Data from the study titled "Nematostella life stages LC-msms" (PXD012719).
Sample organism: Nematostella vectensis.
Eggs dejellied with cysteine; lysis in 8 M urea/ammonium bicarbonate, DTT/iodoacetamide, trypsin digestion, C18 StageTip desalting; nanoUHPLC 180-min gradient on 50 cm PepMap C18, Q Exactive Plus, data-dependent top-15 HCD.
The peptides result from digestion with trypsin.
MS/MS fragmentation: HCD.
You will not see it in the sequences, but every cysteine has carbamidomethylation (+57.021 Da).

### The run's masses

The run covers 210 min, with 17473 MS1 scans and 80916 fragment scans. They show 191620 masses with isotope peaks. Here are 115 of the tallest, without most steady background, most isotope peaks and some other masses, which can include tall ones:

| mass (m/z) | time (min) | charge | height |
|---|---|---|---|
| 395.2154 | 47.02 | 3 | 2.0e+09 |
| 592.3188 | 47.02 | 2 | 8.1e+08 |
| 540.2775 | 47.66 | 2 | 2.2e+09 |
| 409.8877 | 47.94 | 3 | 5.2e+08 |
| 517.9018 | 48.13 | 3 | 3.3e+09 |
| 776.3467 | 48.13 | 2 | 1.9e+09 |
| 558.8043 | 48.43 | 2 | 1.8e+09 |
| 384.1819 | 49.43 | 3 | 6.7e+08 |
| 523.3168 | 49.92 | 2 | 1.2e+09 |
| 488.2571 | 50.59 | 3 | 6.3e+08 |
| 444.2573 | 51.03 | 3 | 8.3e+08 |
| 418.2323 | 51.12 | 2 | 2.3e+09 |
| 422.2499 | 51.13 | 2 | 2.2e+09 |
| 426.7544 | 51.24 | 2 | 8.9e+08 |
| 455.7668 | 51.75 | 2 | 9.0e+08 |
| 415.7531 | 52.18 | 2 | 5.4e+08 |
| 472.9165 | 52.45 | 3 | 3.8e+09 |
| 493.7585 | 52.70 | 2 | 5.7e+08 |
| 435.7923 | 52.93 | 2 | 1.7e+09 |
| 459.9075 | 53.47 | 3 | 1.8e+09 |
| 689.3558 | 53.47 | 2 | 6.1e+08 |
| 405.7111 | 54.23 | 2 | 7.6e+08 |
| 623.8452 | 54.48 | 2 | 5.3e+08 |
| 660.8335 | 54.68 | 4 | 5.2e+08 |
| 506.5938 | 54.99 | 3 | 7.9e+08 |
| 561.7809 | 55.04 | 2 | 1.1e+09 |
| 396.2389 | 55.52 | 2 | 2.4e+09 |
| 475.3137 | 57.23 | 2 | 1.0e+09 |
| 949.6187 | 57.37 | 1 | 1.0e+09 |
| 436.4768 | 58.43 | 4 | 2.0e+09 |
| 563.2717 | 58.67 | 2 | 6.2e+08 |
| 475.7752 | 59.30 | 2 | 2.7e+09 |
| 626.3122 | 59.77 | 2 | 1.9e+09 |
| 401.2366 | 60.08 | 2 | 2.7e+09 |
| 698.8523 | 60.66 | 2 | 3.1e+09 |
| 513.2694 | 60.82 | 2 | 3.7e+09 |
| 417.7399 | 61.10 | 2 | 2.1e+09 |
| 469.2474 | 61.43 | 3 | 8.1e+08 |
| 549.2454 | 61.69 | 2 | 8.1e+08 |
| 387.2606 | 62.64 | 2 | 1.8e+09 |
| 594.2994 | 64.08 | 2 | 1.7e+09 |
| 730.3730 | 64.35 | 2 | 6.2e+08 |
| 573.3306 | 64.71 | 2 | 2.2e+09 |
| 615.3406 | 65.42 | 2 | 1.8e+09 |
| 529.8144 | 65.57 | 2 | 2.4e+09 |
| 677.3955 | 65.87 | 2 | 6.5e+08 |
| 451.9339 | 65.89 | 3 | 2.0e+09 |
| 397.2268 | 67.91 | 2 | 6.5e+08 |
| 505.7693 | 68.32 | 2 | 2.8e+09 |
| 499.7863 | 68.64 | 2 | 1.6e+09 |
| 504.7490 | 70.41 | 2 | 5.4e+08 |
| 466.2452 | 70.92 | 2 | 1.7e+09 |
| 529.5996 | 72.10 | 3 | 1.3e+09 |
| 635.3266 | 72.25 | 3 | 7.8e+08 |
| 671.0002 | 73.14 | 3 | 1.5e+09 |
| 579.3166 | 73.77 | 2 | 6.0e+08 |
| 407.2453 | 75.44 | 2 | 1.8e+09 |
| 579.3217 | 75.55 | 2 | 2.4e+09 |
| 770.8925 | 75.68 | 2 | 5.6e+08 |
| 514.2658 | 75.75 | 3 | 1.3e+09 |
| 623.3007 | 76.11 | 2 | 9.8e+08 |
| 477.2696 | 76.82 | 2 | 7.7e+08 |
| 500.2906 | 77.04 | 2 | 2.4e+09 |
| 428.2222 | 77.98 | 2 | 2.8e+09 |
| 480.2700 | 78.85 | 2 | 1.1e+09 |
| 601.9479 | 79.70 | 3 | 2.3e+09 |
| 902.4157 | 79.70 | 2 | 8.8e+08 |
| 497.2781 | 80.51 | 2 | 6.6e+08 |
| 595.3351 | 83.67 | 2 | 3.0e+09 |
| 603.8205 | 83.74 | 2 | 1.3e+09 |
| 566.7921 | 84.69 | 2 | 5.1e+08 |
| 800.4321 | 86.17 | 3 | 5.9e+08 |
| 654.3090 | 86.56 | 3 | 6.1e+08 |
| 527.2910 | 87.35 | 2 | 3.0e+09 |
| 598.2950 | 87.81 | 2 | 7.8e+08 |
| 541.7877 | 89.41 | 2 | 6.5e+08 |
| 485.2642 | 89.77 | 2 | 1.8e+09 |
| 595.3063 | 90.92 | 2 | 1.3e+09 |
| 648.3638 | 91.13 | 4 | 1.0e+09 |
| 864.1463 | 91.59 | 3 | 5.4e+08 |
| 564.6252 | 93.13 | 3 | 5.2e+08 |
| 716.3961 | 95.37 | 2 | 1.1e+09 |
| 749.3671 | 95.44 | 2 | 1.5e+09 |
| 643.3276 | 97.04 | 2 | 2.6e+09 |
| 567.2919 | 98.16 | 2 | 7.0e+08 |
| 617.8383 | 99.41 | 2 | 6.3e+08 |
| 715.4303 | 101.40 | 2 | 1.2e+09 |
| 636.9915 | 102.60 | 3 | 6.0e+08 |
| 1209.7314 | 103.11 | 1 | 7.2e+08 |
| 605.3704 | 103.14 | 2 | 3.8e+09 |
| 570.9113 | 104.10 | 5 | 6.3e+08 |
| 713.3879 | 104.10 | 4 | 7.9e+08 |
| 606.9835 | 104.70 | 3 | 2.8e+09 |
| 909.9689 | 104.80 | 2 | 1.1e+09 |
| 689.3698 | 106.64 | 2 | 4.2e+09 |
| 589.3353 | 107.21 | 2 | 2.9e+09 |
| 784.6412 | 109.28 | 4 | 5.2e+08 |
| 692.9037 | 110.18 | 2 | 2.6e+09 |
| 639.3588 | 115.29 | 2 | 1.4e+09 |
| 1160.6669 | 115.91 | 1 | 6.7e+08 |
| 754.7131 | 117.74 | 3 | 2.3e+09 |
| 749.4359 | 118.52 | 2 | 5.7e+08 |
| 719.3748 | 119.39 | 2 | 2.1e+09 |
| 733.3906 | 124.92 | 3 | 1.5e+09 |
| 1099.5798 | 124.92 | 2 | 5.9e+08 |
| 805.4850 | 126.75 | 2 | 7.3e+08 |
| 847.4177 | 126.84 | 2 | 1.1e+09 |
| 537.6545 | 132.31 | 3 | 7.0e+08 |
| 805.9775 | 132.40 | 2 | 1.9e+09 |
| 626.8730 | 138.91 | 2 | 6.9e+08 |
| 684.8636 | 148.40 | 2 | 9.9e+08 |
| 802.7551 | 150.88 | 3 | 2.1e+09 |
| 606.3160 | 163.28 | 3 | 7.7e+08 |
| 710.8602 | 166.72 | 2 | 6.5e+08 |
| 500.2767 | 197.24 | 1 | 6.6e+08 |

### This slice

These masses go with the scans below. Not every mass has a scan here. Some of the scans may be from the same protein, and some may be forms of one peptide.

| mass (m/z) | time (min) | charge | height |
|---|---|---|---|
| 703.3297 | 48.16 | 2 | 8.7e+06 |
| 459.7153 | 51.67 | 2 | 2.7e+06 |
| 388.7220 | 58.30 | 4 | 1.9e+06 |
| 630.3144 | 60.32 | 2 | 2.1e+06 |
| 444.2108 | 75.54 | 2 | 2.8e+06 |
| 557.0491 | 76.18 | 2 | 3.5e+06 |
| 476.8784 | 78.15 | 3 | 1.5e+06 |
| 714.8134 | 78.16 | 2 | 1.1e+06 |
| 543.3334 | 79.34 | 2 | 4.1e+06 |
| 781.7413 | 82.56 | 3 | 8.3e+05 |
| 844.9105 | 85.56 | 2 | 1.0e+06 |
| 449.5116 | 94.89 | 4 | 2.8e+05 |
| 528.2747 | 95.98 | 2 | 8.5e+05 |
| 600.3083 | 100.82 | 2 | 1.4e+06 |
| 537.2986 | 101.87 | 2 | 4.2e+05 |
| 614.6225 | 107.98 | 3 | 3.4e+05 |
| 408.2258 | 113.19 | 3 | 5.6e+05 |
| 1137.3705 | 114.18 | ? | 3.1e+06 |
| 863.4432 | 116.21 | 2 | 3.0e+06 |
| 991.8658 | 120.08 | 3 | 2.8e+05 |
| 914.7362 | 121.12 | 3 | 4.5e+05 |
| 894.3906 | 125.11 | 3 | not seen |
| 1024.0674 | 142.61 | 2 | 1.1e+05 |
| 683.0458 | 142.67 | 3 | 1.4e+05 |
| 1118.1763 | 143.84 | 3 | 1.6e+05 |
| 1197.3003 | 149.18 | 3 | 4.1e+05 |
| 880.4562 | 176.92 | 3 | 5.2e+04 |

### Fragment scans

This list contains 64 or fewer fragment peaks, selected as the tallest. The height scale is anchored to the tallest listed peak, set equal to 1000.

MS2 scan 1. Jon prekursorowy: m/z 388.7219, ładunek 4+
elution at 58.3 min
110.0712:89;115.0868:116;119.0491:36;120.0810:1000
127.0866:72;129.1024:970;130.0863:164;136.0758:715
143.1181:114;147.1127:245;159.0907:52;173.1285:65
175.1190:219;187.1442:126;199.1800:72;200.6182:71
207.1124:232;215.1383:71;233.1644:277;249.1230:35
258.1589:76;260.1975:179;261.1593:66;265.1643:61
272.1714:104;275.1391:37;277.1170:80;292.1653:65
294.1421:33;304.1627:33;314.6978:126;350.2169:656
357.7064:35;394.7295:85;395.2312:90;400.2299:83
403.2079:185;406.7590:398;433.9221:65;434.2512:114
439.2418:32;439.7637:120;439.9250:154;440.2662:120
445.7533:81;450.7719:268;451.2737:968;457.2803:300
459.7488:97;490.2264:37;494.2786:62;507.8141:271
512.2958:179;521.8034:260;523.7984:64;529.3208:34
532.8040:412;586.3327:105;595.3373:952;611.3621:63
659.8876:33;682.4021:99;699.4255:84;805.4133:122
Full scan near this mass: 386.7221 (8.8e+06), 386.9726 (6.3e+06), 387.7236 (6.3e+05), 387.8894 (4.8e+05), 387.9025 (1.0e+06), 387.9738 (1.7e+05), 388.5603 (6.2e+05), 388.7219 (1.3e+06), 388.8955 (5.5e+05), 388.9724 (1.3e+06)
Assignment: AYKFETLAVTRPR
Posterior probability: 99%
From: Delta(3,5)-Delta(2,4)-dienoyl-CoA isomerase, mitochondrial (NEMVEDRAFT_v1g114223, A7SDI6)
Peaks accounted for: imm(F) = 120.08, imm(Y) = 136.08, y(1) = 175.12, int(TL-CO) = 187.14, a(2) = 207.11, int(TL) = 215.14, int(FE-CO) = 249.12, y(4)^2 = 265.16, y(2) = 272.17, int(FE) = 277.12, int(YK) = 292.17, y(5)^2 = 314.70, y(6)^2 = 350.22, y(7)^2 = 406.76, y(11)^3 = 439.93, y(8)^2 = 457.28, y(12)^3 = 494.28, y(4)-NH3 = 512.30, y(9)^2 = 521.80, y(4) = 529.32, y(10)-H2O^2 = 586.33, y(10)^2 = 595.34, y(5)-NH3 = 611.36, y(6)-NH3 = 682.40, y(6) = 699.43

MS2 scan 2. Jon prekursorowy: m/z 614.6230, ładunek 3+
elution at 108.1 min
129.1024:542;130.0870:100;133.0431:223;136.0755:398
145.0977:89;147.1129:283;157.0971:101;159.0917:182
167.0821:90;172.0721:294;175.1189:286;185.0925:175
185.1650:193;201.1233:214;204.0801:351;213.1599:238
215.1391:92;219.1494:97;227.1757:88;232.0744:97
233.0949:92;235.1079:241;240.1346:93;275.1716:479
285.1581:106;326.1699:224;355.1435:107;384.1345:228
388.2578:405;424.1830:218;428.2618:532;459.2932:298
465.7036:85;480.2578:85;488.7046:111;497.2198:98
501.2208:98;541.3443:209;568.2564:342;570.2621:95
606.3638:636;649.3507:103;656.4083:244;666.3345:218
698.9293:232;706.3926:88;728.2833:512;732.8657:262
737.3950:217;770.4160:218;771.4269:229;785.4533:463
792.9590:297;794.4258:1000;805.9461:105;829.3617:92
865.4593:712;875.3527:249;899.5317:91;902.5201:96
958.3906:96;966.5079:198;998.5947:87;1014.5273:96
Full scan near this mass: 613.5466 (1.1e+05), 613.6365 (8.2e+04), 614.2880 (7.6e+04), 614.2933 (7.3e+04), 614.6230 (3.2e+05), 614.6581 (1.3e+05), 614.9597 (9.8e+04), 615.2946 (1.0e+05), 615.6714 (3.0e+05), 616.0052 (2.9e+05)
Assignment: MDHLACFTAGMFALGAK picked at isotope +1
Posterior probability: 99%
From: alpha-1,2-Mannosidase (NEMVEDRAFT_v1g112545, A7SBV5)
Peaks accounted for: y(1)-H2O = 129.10, y(1)-NH3 = 130.09, imm(C(cam)) = 133.04, y(1) = 147.11, y(2)-NH3 = 201.12, int(AC-CO) = 204.08, int(AC) = 232.07, y(3) = 275.17, b(3) = 384.13, y(4) = 388.26, y(5) = 459.29, b(8)^2 = 488.70, b(4) = 497.22, b(5) = 568.26, y(6) = 606.36, b(6) = 728.28, y(7) = 737.40, y(8) = 794.43, y(9) = 865.46, b(7) = 875.35, b(8)-H2O = 958.39, y(10) = 966.51

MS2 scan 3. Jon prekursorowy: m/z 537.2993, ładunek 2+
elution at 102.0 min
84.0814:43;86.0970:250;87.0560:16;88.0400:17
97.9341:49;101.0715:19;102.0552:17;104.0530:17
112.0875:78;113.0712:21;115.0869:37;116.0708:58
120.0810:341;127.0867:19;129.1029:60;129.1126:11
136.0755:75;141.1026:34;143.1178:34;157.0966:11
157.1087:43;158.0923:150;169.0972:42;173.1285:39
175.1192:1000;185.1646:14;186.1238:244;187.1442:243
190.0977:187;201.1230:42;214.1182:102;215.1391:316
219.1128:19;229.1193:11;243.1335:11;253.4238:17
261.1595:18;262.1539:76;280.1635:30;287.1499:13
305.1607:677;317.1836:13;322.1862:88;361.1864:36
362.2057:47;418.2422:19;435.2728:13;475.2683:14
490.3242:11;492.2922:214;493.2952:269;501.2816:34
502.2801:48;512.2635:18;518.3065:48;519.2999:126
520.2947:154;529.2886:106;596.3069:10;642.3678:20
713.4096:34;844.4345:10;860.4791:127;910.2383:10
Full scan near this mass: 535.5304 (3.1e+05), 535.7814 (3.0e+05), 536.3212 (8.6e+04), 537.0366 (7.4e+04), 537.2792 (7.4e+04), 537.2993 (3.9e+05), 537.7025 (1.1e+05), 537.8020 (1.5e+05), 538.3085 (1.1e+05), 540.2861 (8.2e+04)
Assignment: NVFAIPAWR
Posterior probability: 99%
From: Cytochrome P450 (NEMVEDRAFT_v1g176140, A7T162)
Peaks accounted for: imm(L/I) = 86.10, a(1) = 87.06, imm(R-NH3) = 112.09, imm(F) = 120.08, imm(R) = 129.11, int(PA-CO) = 141.10, y(1)-H2O = 157.11, y(1)-NH3 = 158.09, int(PA) = 169.10, y(1) = 175.12, a(2) = 186.12, b(2) = 214.12, int(FA) = 219.11, b(3) = 361.19, y(4)-NH3 = 512.26, y(4) = 529.29, b(6) = 642.37, b(7) = 713.41, y(7) = 860.48

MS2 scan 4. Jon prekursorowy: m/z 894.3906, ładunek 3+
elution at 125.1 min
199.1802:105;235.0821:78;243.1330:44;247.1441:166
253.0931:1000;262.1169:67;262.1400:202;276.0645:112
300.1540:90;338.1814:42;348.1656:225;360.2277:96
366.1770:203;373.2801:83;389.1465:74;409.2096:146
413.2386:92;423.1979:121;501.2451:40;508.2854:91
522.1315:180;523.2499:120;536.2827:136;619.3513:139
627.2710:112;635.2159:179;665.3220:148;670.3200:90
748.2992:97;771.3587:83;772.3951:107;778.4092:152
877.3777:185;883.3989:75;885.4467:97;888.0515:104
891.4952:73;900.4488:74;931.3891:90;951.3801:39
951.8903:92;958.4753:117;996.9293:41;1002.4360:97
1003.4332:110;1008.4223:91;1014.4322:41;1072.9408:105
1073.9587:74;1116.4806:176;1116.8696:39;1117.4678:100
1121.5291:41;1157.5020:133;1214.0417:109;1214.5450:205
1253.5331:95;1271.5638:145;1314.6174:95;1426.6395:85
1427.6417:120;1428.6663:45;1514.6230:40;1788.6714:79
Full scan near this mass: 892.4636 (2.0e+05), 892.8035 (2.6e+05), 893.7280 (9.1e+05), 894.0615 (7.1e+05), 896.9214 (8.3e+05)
Assignment: unknown

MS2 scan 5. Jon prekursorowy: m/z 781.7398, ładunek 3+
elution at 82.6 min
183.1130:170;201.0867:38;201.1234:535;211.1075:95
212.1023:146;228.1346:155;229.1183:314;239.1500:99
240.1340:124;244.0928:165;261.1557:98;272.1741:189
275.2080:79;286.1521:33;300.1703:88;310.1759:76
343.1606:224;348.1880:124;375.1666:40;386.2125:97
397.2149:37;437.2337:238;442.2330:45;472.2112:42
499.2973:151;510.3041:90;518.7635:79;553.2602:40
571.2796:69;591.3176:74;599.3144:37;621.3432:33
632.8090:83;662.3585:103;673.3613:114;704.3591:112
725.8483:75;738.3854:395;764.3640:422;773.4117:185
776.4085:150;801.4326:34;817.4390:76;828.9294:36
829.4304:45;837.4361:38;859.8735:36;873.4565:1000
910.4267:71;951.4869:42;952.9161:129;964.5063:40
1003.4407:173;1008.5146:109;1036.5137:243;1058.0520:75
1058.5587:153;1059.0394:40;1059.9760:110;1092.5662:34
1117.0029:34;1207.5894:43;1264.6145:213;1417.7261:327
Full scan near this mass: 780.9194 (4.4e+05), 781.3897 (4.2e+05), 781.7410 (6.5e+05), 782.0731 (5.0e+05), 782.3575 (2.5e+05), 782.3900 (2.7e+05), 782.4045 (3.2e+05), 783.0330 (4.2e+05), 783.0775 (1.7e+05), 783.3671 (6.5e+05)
Assignment: EVVDQVQKPNGLYPNYLNPR
Posterior probability: 99%
From: alpha-1,2-Mannosidase (NEMVEDRAFT_v1g112545, A7SBV5)
Peaks accounted for: a(2) = 201.12, b(2)-H2O = 211.11, int(PN) = 212.10, int(QV) = 228.13, b(2) = 229.12, int(DQ) = 244.09, y(2) = 272.17, b(3)-H2O = 310.18, int(VDQ) = 343.16, int(YPN) = 375.17, y(3) = 386.21, y(7)^2 = 437.23, y(4) = 499.30, y(8)^2 = 518.76, b(5)-H2O = 553.26, b(5) = 571.28, y(5) = 662.36, y(13)^2 = 773.41, y(6) = 776.41, y(14)-NH3^2 = 828.93, y(14)-NH3^2 M+1 = 829.43, y(14)^2 = 837.44, y(7) = 873.46, y(17)^2 = 1008.51, y(8) = 1036.51, y(18)^2 = 1058.05, y(18)^2 M+1 = 1058.56, y(12) = 1417.73
Looks chimeric with: LWGDQFINAEDKK/2 at m/z 782.39, with y(2) = 275.21, b(2) = 300.17, y(6) = 704.36, y(7) = 817.44, y(8) = 964.51, y(9) = 1092.57, y(10) = 1207.59, y(11) = 1264.61

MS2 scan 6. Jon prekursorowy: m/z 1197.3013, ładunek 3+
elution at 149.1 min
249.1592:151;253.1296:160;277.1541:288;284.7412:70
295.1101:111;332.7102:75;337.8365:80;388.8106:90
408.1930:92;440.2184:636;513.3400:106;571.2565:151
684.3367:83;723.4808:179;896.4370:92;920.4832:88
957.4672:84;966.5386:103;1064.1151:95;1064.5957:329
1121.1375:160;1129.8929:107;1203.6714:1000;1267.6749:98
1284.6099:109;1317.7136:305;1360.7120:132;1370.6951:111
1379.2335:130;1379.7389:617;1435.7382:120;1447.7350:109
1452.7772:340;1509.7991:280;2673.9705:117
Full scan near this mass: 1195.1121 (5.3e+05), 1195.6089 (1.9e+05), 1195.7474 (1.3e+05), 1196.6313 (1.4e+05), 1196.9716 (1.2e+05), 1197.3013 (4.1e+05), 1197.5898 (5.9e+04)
Assignment: YLYMIFSDDSLLPLDKWVIN[+0.9840]TEAHPLPVIGK picked at isotope +1
Posterior probability: 60%
Could also be: YLYMIFSDDSLLPLDKWVINTEAHPLPVIGK picked at isotope +2 (confidence 30%)
Deamidation and a 13C precursor both add about 1 Da.
From: alpha-1,2-Mannosidase (NEMVEDRAFT_v1g112545, A7SBV5)
Fragments explained for the first candidate: a(2) = 249.16, b(2) = 277.15, int(YM) = 295.11, int(LYM) = 408.19, b(3) = 440.22, y(5) = 513.34, b(4) = 571.26, b(5) = 684.34, y(7) = 723.48, y(19)^2 = 1064.60, y(20)^2 = 1121.14, y(25)^2 = 1379.74, y(27)^2 = 1509.80

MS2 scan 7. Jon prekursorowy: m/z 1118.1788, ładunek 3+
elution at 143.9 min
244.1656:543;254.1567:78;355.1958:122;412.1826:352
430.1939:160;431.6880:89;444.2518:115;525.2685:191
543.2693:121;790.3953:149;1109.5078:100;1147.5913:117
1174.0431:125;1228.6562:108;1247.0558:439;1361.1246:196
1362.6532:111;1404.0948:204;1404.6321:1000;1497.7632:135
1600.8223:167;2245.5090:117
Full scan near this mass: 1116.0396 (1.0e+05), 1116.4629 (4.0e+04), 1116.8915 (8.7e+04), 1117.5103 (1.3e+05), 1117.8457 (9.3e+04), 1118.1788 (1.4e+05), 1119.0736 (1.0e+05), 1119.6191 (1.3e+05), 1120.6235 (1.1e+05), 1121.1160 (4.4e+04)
Assignment: EVSNISDIFECLWEHEESN[+0.9840]LQSSTAAEPK picked at isotope +2
Posterior probability: 70%
Could also be: EVSNISDIFECLWEHEESNLQ[+0.9840]SSTAAEPK picked at isotope +2 (confidence 15%)
From: Nucleoporin Nup133/Nup155-like C-terminal domain-containing protein (NEMVEDRAFT_v1g242878, A7S4X1)
Fragments explained for the first candidate: y(2) = 244.17, y(3)-H2O = 355.20, b(4)-H2O = 412.18, b(4) = 430.19, y(4) = 444.25, b(5)-H2O = 525.27, b(5) = 543.27, y(8) = 790.40, y(21)^2 = 1247.06, y(23)^2 = 1361.12, y(13) = 1362.65, y(24)^2 = 1404.63

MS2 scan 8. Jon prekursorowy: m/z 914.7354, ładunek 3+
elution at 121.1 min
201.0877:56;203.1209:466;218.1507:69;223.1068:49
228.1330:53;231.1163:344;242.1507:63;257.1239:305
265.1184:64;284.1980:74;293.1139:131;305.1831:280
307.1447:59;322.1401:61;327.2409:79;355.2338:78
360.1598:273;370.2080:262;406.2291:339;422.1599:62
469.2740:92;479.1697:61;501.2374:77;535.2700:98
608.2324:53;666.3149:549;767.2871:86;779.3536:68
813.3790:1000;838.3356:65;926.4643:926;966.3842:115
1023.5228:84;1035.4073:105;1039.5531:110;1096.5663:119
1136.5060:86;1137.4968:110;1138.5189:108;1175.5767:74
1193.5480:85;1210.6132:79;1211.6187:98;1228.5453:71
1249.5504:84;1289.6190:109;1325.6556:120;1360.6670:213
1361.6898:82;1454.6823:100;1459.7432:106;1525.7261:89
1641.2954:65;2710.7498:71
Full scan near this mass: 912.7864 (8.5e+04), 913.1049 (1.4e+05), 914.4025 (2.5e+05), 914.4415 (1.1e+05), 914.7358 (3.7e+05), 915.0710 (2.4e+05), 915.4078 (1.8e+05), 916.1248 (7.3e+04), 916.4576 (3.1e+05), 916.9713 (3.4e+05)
Assignment: MVEYEDAQSYAEDNGLLFMETSAK picked at isotope +1
Posterior probability: 99%
From: small monomeric GTPase (NEMVEDRAFT_v1g158216, A7RG79)
Peaks accounted for: int(AE) = 201.09, a(2) = 203.12, y(2) = 218.15, b(2) = 231.12, int(EY-CO) = 265.12, int(GLL) = 284.20, int(EY) = 293.11, y(3) = 305.18, int(SYA) = 322.14, b(3) = 360.16, y(4) = 406.23, y(5) = 535.27, y(6) = 666.31, b(6) = 767.29, y(7) = 813.38, b(7) = 838.34, y(8) = 926.46, b(8) = 966.38, b(9)-H2O = 1035.41, y(9) = 1039.55, y(10) = 1096.57, y(11) = 1210.61, y(11) M+1 = 1211.62, y(12) = 1325.66, y(13) = 1454.68, y(14) = 1525.73

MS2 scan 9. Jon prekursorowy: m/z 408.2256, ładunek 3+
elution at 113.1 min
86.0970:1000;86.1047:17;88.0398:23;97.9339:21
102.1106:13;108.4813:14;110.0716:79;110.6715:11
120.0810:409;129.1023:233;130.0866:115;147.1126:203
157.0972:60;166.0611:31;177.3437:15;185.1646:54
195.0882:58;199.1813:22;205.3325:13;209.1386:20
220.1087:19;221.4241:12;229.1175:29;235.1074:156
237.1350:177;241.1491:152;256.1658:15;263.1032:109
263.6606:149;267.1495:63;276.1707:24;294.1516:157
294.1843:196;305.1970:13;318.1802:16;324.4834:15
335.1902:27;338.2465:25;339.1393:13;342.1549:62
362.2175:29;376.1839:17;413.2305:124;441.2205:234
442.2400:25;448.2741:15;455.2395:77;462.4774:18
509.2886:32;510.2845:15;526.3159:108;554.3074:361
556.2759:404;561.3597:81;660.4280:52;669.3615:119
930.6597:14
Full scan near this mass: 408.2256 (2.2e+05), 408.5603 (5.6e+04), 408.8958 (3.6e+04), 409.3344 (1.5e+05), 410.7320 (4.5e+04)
Assignment: VHGFLLDFFK
Posterior probability: 99%
From: Nucleoporin Nup133/Nup155-like C-terminal domain-containing protein (NEMVEDRAFT_v1g242878, A7S4X1)
Peaks accounted for: imm(L/I) = 86.10, imm(D) = 88.04, imm(H) = 110.07, imm(F) = 120.08, y(1)-H2O = 129.10, y(1)-NH3 = 130.09, y(1) = 147.11, int(HG) = 195.09, a(2) = 209.14, int(LD) = 229.12, int(DF-CO) = 235.11, b(2) = 237.14, int(DF) = 263.10, y(2)-H2O = 276.17, b(3) = 294.15, y(2) = 294.18, int(GFL) = 318.18, y(5)^2 = 335.19, int(HGF) = 342.15, int(LDF) = 376.18, a(4) = 413.23, b(4) = 441.22, int(HGFL) = 455.24, a(5) = 526.32, b(5) = 554.31, y(4) = 556.28, y(5) = 669.36

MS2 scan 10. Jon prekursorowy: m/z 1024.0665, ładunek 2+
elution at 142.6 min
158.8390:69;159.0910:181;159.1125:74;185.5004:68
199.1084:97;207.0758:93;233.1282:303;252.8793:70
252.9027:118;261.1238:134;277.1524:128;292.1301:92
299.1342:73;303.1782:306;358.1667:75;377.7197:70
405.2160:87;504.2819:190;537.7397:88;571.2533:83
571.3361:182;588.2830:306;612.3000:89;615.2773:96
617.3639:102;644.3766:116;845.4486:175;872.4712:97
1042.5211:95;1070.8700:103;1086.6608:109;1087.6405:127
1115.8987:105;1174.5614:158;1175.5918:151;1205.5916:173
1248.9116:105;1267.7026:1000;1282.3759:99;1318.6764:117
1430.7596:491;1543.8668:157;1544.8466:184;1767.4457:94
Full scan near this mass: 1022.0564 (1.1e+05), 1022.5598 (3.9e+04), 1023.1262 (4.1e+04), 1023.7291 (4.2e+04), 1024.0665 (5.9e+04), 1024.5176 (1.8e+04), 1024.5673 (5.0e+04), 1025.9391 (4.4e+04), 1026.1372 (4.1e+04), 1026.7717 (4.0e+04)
Assignment: LYQVIYPAQVLDLIDQR
Posterior probability: 99%
From: BMP5-8 (Q27W10)
Peaks accounted for: b(2) = 277.15, y(2) = 303.18, b(3) = 405.22, b(4) = 504.28, b(5) = 617.36, y(5) = 644.38, y(7) = 872.47, y(11) = 1267.70, y(12) = 1430.76, y(13) = 1543.87

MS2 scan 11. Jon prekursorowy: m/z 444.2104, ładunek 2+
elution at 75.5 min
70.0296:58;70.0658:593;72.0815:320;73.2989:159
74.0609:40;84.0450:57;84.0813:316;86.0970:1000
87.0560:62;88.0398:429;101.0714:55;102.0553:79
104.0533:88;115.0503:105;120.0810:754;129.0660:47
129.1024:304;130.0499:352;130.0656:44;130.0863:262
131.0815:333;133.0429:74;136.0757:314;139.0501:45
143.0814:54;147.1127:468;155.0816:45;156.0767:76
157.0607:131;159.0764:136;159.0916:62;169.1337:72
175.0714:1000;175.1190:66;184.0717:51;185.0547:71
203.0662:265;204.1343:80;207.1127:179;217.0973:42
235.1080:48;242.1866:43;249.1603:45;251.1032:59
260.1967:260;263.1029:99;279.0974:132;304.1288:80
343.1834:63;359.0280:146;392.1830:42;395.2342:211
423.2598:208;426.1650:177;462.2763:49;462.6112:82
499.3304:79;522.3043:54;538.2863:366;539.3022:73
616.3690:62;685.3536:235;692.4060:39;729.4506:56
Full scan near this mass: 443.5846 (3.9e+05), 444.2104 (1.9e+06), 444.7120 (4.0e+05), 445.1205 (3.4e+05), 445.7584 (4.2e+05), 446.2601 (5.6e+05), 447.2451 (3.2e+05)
Assignment: DSFDYLK
Posterior probability: 99%
From: Vacuolar protein sorting-associated protein 29 (NEMVEDRAFT_v1g182326, A7RV73)
Peaks accounted for: imm(K-NH3) = 84.08, imm(L/I) = 86.10, a(1) = 88.04, imm(F) = 120.08, y(1)-H2O = 129.10, y(1)-NH3 = 130.09, imm(Y) = 136.08, y(1) = 147.11, a(2) = 175.07, b(2)-H2O = 185.05, b(2) = 203.07, int(SF-CO) = 207.11, int(SF-H2O) = 217.10, int(SF) = 235.11, y(2)-H2O = 242.19, int(DY-CO) = 251.10, y(2) = 260.20, int(FD) = 263.10, int(DY) = 279.10, y(5)^2 = 343.18, int(DYL) = 392.18, y(3) = 423.26, int(FDY) = 426.17, y(4) = 538.29, y(5) = 685.35

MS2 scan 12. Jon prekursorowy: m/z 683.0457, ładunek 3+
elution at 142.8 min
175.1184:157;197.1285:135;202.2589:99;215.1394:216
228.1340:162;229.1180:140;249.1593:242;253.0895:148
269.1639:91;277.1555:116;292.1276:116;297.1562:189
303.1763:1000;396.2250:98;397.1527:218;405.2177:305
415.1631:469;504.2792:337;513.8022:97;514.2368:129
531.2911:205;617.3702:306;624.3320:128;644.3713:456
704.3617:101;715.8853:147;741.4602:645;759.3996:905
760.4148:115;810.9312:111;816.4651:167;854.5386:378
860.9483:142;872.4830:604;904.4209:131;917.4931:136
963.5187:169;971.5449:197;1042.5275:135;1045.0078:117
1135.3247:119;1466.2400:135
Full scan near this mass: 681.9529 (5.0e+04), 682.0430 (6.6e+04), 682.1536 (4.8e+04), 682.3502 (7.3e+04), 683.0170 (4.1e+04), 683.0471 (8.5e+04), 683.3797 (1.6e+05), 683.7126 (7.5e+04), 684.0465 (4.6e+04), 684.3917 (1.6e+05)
Same neutral mass as scan 10, at another charge and at about the same time. Shared peaks include that scan's b(2), b(3), b(4), b(5), y(2), y(5) and y(7).
Assignment: LYQVIYPAQVLDLIDQR
Posterior probability: 99%
From: BMP5-8 (Q27W10)
Peaks accounted for: y(1) = 175.12, int(QV) = 228.13, int(LD) = 229.12, a(2) = 249.16, b(2) = 277.16, int(YQ) = 292.13, int(PAQ) = 297.16, y(2) = 303.18, int(PAQV) = 396.23, b(3) = 405.22, b(4) = 504.28, y(4) = 531.29, b(5) = 617.37, int(PAQVLD) = 624.33, y(5) = 644.37, y(12)^2 = 715.89, y(6) = 759.40, y(7) = 872.48, y(8) = 971.54

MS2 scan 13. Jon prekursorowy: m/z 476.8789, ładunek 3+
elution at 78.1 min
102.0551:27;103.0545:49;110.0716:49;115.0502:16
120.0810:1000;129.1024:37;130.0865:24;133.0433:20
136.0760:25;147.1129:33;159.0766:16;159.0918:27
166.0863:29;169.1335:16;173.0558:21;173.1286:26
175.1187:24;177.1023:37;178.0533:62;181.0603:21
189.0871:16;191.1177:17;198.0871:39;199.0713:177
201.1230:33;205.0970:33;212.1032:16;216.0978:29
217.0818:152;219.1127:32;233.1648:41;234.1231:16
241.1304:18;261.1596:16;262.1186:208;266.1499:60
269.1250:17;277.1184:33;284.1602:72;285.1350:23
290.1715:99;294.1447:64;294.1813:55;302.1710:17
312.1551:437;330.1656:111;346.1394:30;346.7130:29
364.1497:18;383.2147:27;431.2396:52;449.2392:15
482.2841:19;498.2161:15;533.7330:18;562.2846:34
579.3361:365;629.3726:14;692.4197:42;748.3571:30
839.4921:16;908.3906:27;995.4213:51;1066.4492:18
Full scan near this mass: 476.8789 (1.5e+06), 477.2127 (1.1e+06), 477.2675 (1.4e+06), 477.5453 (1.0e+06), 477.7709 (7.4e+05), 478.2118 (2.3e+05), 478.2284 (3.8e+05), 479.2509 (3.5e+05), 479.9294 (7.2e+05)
Assignment: FGGTASCWMHFK
Posterior probability: 99%
From: Heparanase (NEMVEDRAFT_v1g242049, A7S0R9)
Peaks accounted for: imm(H) = 110.07, int(GG) = 115.05, imm(F) = 120.08, y(1)-H2O = 129.10, y(1)-NH3 = 130.09, imm(C(cam)) = 133.04, y(1) = 147.11, int(GT) = 159.08, imm(W) = 159.09, a(2) = 177.10, int(GGT-H2O) = 198.09, b(2) = 205.10, int(GGT) = 216.10, a(3) = 234.12, b(3) = 262.12, int(HF) = 285.14, y(2) = 294.18, y(3) = 431.24, y(7)^2 = 498.22, y(8)^2 = 533.73, y(4) = 562.28, y(5) = 748.36, y(6) = 908.39, y(7) = 995.42, y(8) = 1066.45

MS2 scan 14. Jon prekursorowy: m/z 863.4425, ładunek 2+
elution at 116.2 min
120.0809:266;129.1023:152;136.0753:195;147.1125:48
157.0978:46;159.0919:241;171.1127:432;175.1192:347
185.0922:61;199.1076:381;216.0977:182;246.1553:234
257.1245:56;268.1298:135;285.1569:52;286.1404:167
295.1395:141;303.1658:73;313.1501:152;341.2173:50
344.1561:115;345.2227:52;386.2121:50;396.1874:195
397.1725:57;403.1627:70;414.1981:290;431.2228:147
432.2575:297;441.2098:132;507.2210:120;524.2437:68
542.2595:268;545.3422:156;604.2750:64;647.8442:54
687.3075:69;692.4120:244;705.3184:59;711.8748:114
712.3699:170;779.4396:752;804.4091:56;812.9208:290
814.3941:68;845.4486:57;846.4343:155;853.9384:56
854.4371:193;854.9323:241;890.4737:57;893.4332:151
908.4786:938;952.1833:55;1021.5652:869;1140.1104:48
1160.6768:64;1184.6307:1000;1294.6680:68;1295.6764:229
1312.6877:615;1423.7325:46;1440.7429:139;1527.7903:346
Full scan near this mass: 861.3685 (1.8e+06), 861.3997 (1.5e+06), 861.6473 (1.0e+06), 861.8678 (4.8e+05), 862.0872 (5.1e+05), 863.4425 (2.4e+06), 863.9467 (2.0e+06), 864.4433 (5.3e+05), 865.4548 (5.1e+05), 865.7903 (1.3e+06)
Assignment: TPSQQYLESFLSVAR
Posterior probability: 99%
From: Heparanase (NEMVEDRAFT_v1g242049, A7S0R9)
Peaks accounted for: imm(F) = 120.08, imm(Y) = 136.08, int(PS-CO) = 157.10, a(2) = 171.11, y(1) = 175.12, int(PS) = 185.09, b(2) = 199.11, int(SQ) = 216.10, y(2) = 246.16, int(QQ) = 257.12, b(3)-H2O = 268.13, b(3) = 286.14, int(PSQ-H2O) = 295.14, int(PSQ) = 313.15, int(SQQ) = 344.16, y(3) = 345.22, b(4)-H2O = 396.19, b(4)-NH3 = 397.17, b(4) = 414.20, y(4) = 432.26, int(PSQQ) = 441.21, int(SQQY) = 507.22, b(5)-H2O = 524.24, b(5) = 542.26, y(5) = 545.34, int(PSQQY) = 604.28, y(11)-H2O^2 = 647.84, b(6)-H2O = 687.31, y(6) = 692.41, b(6) = 705.32, y(12)-H2O^2 = 711.87, y(12)-NH3^2 = 712.37, y(7) = 779.44, y(14)-NH3^2 = 804.41, y(14)^2 = 812.92, precursor-H2O^2 = 854.44, precursor-NH3^2 = 854.93, y(8)-H2O = 890.47, y(8) = 908.48, y(9) = 1021.57, y(10) = 1184.63, y(11)-H2O = 1294.67, y(11)-NH3 = 1295.68, y(11) = 1312.69, y(12)-NH3 = 1423.73, y(12) = 1440.74, y(13) = 1527.79

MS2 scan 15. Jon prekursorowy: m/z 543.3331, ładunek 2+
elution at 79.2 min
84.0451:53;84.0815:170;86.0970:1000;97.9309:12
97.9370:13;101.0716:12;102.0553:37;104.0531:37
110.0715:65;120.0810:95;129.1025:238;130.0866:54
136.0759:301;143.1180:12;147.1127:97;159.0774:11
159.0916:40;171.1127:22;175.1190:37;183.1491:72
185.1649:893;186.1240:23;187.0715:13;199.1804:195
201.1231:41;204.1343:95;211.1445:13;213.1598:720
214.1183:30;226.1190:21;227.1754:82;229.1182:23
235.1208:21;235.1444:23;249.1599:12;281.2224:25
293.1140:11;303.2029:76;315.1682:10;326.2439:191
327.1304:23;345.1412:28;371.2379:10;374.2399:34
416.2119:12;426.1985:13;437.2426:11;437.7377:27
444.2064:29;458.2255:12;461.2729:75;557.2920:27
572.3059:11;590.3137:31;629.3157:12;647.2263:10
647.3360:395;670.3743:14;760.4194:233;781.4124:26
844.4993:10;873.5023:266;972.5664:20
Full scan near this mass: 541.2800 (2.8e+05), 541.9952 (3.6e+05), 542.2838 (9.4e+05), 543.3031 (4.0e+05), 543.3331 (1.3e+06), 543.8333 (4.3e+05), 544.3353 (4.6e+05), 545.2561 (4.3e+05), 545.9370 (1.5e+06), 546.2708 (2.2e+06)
Assignment: LVLLGESAVGK
Posterior probability: 99%
From: small monomeric GTPase (NEMVEDRAFT_v1g158216, A7RG79)
Peaks accounted for: imm(E-H2O) = 84.05, imm(K-NH3) = 84.08, imm(L/I) = 86.10, imm(E) = 102.06, y(1)-H2O = 129.10, y(1)-NH3 = 130.09, int(LG-CO) = 143.12, y(1) = 147.11, int(SA) = 159.08, int(LG) = 171.11, a(2) = 185.16, y(2)-H2O = 186.12, int(GE) = 187.07, int(LL-CO) = 199.18, y(2) = 204.13, b(2) = 213.16, int(LL) = 227.18, y(3) = 303.20, y(7)-H2O^2 = 315.17, b(3) = 326.24, int(GESA) = 345.14, y(4) = 374.24, y(5) = 461.27, y(6)-H2O = 572.31, y(6) = 590.31, y(7) = 647.34, y(8) = 760.42, y(9) = 873.50, y(10) = 972.57

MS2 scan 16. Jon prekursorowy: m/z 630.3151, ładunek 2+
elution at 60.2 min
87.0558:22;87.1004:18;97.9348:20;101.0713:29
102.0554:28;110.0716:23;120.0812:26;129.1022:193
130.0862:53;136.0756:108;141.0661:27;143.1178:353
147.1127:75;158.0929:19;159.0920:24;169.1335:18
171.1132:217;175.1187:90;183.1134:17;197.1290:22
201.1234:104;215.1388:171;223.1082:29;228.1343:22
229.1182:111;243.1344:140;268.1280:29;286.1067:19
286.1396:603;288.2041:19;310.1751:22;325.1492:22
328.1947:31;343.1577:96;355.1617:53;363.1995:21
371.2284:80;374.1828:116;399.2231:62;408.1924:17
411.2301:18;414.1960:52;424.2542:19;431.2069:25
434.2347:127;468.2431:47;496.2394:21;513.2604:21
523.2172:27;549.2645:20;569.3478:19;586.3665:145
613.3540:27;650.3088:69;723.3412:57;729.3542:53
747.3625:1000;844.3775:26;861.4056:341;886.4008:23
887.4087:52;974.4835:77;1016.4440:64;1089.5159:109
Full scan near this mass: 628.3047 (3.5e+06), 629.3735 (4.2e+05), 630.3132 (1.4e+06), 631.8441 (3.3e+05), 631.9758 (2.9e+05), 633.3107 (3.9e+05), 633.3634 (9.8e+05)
Assignment: AVDLNPTDATSR
Posterior probability: 99%
From: Regulator of microtubule dynamics protein 1 (NEMVEDRAFT_v1g129440, A7SS47)
Peaks accounted for: imm(N) = 87.06, a(2) = 143.12, y(1)-NH3 = 158.09, b(2) = 171.11, y(1) = 175.12, int(DL-CO) = 201.12, int(LN) = 228.13, int(DL) = 229.12, b(3)-H2O = 268.13, b(3) = 286.14, y(3) = 363.20, a(4) = 371.23, y(7)^2 = 374.18, b(4) = 399.22, y(8)^2 = 431.21, y(4) = 434.23, b(5)-NH3 = 496.24, b(5) = 513.26, y(5) = 549.26, y(6) = 650.31, y(7)-H2O = 729.35, y(7) = 747.36, y(8)-NH3 = 844.38, y(8) = 861.41, y(9) = 974.48, y(10) = 1089.52

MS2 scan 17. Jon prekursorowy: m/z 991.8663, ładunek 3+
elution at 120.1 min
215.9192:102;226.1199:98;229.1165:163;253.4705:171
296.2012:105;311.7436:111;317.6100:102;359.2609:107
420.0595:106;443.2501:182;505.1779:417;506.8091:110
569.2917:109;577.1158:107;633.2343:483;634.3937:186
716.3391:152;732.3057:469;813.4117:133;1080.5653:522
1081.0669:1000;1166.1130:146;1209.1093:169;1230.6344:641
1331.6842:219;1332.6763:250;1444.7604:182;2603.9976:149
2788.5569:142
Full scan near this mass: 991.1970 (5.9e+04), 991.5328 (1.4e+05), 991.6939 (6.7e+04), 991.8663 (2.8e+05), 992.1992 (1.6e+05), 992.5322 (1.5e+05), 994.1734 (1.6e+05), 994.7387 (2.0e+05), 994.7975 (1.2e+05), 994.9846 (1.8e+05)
Assignment: LTVELSGLPVDQYLLTPGDKDITSGNVK picked at isotope +1
Posterior probability: 55%
From: Heparanase (NEMVEDRAFT_v1g242049, A7S0R9), if the peptide is right
Peaks accounted for: b(3)-H2O = 296.20, b(4) = 443.25, y(20)^2 = 1080.57, y(20)^2 M+1 = 1081.07, y(12) = 1230.63, y(13) = 1331.68, y(13) M+1 = 1332.68, y(14) = 1444.76

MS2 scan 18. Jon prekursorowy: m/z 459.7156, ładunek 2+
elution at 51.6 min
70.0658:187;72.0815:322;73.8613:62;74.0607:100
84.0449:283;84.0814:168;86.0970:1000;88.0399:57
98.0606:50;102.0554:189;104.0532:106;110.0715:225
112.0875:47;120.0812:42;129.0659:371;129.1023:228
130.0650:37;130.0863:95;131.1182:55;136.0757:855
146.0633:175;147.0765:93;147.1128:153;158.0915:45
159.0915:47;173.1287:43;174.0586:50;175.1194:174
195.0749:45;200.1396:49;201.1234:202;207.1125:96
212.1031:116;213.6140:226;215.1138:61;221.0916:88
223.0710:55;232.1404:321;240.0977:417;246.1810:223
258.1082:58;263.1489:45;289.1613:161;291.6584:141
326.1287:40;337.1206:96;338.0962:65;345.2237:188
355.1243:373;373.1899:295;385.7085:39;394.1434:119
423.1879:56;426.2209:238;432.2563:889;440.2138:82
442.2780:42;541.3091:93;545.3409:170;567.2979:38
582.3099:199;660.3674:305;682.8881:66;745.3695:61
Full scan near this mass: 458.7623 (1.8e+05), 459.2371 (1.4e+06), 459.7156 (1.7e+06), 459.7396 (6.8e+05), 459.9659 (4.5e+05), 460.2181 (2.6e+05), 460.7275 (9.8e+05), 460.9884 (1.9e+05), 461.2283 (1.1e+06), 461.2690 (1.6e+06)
Assignment: [+42.0106]-MYGVHGGR
Posterior probability: 99%
From: NADH dehydrogenase [ubiquinone] iron-sulfur protein 5 (NEMVEDRAFT_v1g232602, A7S2C3)
Peaks accounted for: imm(V) = 72.08, imm(M) = 104.05, imm(H) = 110.07, imm(R-NH3) = 112.09, imm(Y) = 136.08, a(1) = 146.06, y(1)-NH3 = 158.09, b(1) = 174.06, y(1) = 175.12, y(4)^2 = 213.61, y(2)-NH3 = 215.11, y(2) = 232.14, y(5)^2 = 263.15, y(3) = 289.16, y(6)^2 = 291.66, b(2) = 337.12, y(7)^2 = 373.19, b(3) = 394.14, y(4) = 426.22, y(6) = 582.31, y(7) = 745.37

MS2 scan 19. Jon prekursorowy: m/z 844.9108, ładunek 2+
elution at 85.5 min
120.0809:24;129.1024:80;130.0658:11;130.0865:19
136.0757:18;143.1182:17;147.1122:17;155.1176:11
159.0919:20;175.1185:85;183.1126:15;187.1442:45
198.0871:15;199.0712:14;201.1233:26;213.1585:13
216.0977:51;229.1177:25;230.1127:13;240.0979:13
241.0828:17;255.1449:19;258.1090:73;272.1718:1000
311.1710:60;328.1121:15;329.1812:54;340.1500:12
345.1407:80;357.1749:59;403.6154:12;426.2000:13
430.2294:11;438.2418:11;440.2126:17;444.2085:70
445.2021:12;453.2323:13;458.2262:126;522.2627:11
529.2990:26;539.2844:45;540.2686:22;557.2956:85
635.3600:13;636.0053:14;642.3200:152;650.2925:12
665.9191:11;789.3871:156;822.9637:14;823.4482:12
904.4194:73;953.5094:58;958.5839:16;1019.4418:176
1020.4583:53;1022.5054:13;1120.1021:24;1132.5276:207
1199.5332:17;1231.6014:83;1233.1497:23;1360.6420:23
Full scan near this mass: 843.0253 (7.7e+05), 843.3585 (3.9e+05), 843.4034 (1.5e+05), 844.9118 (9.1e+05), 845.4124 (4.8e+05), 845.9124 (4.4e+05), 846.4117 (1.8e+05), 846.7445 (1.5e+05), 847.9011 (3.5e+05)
Assignment: LSQEVIDDFPASDPR
Posterior probability: 99%
From: Nucleoporin Nup133/Nup155-like C-terminal domain-containing protein (NEMVEDRAFT_v1g242878, A7S4X1)
Peaks accounted for: imm(F) = 120.08, y(1) = 175.12, b(2)-H2O = 183.11, int(SQ-H2O) = 198.09, b(2) = 201.12, int(VI) = 213.16, int(SQ) = 216.10, int(EV) = 229.12, int(QE-CO) = 230.11, int(QE-H2O) = 240.10, y(2)-NH3 = 255.14, int(QE) = 258.11, y(2) = 272.17, b(3)-H2O = 311.17, b(3) = 329.18, int(SQE) = 345.14, int(QEV) = 357.17, a(4) = 430.23, b(4)-H2O = 440.21, int(SQEV) = 444.21, b(4) = 458.23, a(5) = 529.30, b(5)-H2O = 539.28, b(5)-NH3 = 540.27, b(5) = 557.30, y(6) = 642.32, y(7) = 789.39, y(8) = 904.42, y(9) = 1019.44, y(10) = 1132.53, y(11) = 1231.60, y(12) = 1360.64

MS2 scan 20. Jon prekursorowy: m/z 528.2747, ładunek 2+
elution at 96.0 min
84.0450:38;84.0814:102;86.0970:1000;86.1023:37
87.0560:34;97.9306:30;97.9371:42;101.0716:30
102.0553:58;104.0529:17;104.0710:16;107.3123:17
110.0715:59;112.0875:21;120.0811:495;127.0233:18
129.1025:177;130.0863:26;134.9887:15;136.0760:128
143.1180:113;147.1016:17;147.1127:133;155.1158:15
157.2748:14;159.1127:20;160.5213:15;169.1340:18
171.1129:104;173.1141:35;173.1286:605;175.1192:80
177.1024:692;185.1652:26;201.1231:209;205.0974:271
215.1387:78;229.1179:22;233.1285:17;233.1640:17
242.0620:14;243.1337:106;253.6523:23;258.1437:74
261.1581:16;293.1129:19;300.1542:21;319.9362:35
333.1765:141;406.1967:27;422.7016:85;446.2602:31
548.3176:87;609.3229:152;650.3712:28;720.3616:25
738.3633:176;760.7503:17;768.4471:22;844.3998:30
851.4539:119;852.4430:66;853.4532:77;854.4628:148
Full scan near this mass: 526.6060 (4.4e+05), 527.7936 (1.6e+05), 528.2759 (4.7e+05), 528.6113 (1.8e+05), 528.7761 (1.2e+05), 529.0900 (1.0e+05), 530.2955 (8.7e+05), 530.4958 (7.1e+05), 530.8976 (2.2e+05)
Assignment: GFLEYLGEK
Posterior probability: 99%
From: C2H2-type domain-containing protein (NEMVEDRAFT_v1g184519, A7S1H2)
Peaks accounted for: imm(E-H2O) = 84.05, imm(K-NH3) = 84.08, imm(L/I) = 86.10, imm(E) = 102.06, imm(F) = 120.08, y(1)-H2O = 129.10, y(1)-NH3 = 130.09, imm(Y) = 136.08, int(LG-CO) = 143.12, y(1) = 147.11, int(LG) = 171.11, a(2) = 177.10, b(2) = 205.10, int(LE-CO) = 215.14, int(FL-CO) = 233.16, int(LE) = 243.13, y(2)-H2O = 258.14, int(FL) = 261.16, int(EY) = 293.11, int(LGE) = 300.15, y(3) = 333.18, int(LEY) = 406.20, y(4) = 446.26, y(5) = 609.32, y(6)-H2O = 720.36, y(6) = 738.36, y(7) = 851.45

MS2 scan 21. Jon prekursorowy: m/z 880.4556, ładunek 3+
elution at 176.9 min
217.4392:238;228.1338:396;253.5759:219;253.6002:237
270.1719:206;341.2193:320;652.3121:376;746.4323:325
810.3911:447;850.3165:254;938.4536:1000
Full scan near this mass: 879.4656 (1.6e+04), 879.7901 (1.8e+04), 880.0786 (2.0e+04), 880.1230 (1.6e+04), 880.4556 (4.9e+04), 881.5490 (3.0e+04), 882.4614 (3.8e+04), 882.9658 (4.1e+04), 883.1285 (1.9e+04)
Assignment: LNLVVTVNTIMQEMLQSAWQYR picked at isotope +2
Posterior probability: 50%
Could also be: LNLVVTVN[+0.9840]TIMQEMLQSAWQYR picked at isotope +1 (confidence 5%)
Deamidation and a 13C precursor both add about 1 Da.
From: Nucleoporin Nup133/Nup155-like C-terminal domain-containing protein (NEMVEDRAFT_v1g242878, A7S4X1), if the peptide is right
Fragments explained for the first candidate: b(2) = 228.13, b(3) = 341.22, y(4) = 652.31, y(6) = 810.39, y(7) = 938.45

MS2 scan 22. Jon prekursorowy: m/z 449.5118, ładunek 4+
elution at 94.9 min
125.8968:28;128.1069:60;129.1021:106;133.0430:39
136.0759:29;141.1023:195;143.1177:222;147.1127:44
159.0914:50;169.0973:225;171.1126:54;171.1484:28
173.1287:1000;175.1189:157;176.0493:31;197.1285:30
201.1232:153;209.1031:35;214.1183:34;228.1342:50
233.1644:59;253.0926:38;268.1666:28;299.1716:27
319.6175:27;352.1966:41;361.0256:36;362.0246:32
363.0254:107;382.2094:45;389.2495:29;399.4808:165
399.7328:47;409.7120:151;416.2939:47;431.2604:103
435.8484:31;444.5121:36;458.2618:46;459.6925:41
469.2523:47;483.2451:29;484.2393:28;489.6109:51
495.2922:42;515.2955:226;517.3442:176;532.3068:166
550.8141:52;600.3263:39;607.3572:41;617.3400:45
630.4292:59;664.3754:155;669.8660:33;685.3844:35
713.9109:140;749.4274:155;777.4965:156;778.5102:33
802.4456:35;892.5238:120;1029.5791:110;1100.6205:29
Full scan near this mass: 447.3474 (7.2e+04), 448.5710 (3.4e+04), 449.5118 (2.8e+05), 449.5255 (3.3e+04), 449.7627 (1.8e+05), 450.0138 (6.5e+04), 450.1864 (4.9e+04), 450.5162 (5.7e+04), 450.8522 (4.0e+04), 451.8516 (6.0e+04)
Assignment: SIPAVNLAHDFITLRK
Posterior probability: 99%
From: Heparanase (NEMVEDRAFT_v1g242049, A7S0R9)
Peaks accounted for: y(1)-H2O = 129.10, int(PA-CO) = 141.10, int(AV-CO) = 143.12, y(1) = 147.11, int(PA) = 169.10, int(AV) = 171.11, a(2) = 173.13, b(2) = 201.12, int(AH) = 209.10, int(VN) = 214.12, int(NL) = 228.13, int(HD) = 253.09, int(PAV) = 268.17, int(NLA) = 299.17, int(PAVN) = 382.21, y(6)^2 = 389.25, y(14)^4 = 399.48, y(14)^4 M+1 = 399.73, y(3) = 416.29, int(PAVNL) = 495.29, y(8)^2 = 515.30, y(4) = 517.34, y(14)^3 = 532.31, y(9)^2 = 550.81, y(10)^2 = 607.36, y(5) = 630.43, y(11)^2 = 664.38, y(12)^2 = 713.91, y(13)^2 = 749.43, y(6) = 777.50, y(7) = 892.52, y(8) = 1029.58, y(9) = 1100.62

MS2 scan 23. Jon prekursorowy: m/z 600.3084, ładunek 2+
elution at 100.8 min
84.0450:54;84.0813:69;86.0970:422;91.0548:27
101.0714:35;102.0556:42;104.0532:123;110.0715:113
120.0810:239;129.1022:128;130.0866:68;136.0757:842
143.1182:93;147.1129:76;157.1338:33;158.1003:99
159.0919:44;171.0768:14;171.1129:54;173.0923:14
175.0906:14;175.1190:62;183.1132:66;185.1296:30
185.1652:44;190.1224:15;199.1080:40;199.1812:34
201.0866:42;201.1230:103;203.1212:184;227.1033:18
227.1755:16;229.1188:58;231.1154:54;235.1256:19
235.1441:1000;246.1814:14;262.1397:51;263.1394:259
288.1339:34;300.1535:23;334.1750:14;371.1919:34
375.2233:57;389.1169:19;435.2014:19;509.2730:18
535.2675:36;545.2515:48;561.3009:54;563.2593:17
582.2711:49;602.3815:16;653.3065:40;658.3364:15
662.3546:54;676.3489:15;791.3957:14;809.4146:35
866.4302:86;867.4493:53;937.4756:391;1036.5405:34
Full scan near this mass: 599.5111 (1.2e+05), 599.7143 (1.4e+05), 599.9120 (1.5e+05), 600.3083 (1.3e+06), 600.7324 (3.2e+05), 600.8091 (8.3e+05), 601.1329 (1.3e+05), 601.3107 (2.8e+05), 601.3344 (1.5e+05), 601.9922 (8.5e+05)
Assignment: YVAGFTWLDK
Posterior probability: 99%
From: Heparanase (NEMVEDRAFT_v1g242049, A7S0R9)
Peaks accounted for: imm(K-NH3) = 84.08, imm(L/I) = 86.10, imm(F) = 120.08, y(1)-H2O = 129.10, y(1)-NH3 = 130.09, imm(Y) = 136.08, int(VA-CO) = 143.12, y(1) = 147.11, imm(W) = 159.09, int(VA) = 171.11, int(LD-CO) = 201.12, int(LD) = 229.12, a(2) = 235.14, y(2) = 262.14, b(2) = 263.14, int(TW) = 288.13, b(3) = 334.18, y(3) = 375.22, int(FTW) = 435.20, y(4) = 561.30, y(5) = 662.35, y(6)-H2O = 791.40, y(6) = 809.41, y(7) = 866.43, y(8) = 937.48, y(9) = 1036.54

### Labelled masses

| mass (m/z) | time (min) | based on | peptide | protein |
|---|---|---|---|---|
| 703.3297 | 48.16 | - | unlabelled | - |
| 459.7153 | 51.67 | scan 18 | [+42.0106]-MYGVHGGR | NADH dehydrogenase [ubiquinone] iron-sulfur protein 5 (A7S2C3) |
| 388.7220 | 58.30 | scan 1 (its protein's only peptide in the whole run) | AYKFETLAVTRPR | Delta(3,5)-Delta(2,4)-dienoyl-CoA isomerase, mitochondrial (A7SDI6) (rests on one peptide) |
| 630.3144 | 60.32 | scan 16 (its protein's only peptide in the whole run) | AVDLNPTDATSR | Regulator of microtubule dynamics protein 1 (A7SS47) (rests on one peptide) |
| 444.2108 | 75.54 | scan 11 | DSFDYLK | Vacuolar protein sorting-associated protein 29 (A7RV73) |
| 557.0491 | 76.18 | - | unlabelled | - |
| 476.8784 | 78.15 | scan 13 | FGGTASCWMHFK | Heparanase (A7S0R9) |
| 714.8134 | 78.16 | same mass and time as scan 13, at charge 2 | FGGTASCWMHFK | Heparanase (A7S0R9) |
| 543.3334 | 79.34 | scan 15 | LVLLGESAVGK | small monomeric GTPase (A7RG79) |
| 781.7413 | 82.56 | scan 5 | EVVDQVQKPNGLYPNYLNPR | alpha-1,2-Mannosidase (A7SBV5) |
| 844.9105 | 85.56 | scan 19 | LSQEVIDDFPASDPR | Nucleoporin Nup133/Nup155-like C-terminal domain-containing protein (A7S4X1) |
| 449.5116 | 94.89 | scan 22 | SIPAVNLAHDFITLRK | Heparanase (A7S0R9) |
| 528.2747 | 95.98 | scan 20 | GFLEYLGEK | C2H2-type domain-containing protein (A7S1H2) |
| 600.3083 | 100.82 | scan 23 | YVAGFTWLDK | Heparanase (A7S0R9) |
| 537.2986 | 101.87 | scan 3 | NVFAIPAWR | Cytochrome P450 (A7T162) |
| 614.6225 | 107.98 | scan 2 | MDHLACFTAGMFALGAK picked at isotope +1 | alpha-1,2-Mannosidase (A7SBV5) |
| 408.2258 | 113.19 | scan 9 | VHGFLLDFFK | Nucleoporin Nup133/Nup155-like C-terminal domain-containing protein (A7S4X1) |
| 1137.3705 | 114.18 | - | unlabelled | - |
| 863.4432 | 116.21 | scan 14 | TPSQQYLESFLSVAR | Heparanase (A7S0R9) |
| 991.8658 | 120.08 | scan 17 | LTVELSGLPVDQYLLTPGDKDITSGNVK picked at isotope +1 (uncertain) | Heparanase (A7S0R9), if the peptide is right |
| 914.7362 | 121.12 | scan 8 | MVEYEDAQSYAEDNGLLFMETSAK picked at isotope +1 | small monomeric GTPase (A7RG79) |
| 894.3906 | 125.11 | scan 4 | unlabelled | - |
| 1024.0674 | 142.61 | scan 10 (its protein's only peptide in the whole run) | LYQVIYPAQVLDLIDQR | BMP5-8 (Q27W10) (rests on one peptide) |
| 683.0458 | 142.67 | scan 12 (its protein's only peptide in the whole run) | LYQVIYPAQVLDLIDQR | BMP5-8 (Q27W10) (rests on one peptide) |
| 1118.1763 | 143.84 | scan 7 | EVSNISDIFECLWEHEESN[+0.9840]LQSSTAAEPK picked at isotope +2 (uncertain) | Nucleoporin Nup133/Nup155-like C-terminal domain-containing protein (A7S4X1) |
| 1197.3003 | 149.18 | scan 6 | YLYMIFSDDSLLPLDKWVIN[+0.9840]TEAHPLPVIGK picked at isotope +1 (uncertain) | alpha-1,2-Mannosidase (A7SBV5) |
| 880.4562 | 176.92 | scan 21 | LNLVVTVNTIMQEMLQSAWQYR picked at isotope +2 (uncertain) | Nucleoporin Nup133/Nup155-like C-terminal domain-containing protein (A7S4X1), if the peptide is right |

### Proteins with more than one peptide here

- Scans 2, 5 and 6: 3 peptides of alpha-1,2-Mannosidase (NEMVEDRAFT_v1g112545, A7SBV5). These scans cover residues 183-202, 277-293 and 417-447 of its 456 residues.
- Scans 7, 9 and 19: 3 peptides of Nucleoporin Nup133/Nup155-like C-terminal domain-containing protein (NEMVEDRAFT_v1g242878, A7S4X1). These scans cover residues 357-371, 399-408 and 485-513 of its 977 residues. Scan 21 may belong here too.
- Scans 8 and 15: 2 peptides of small monomeric GTPase (NEMVEDRAFT_v1g158216, A7RG79). These scans cover residues 24-34 and 143-166 of its 216 residues.
- Scans 13, 14, 22 and 23: 4 peptides of Heparanase (NEMVEDRAFT_v1g242049, A7S0R9). These scans cover residues 82-93, 178-193, 219-233 and 305-314 of its 487 residues. Scan 17 may belong here too.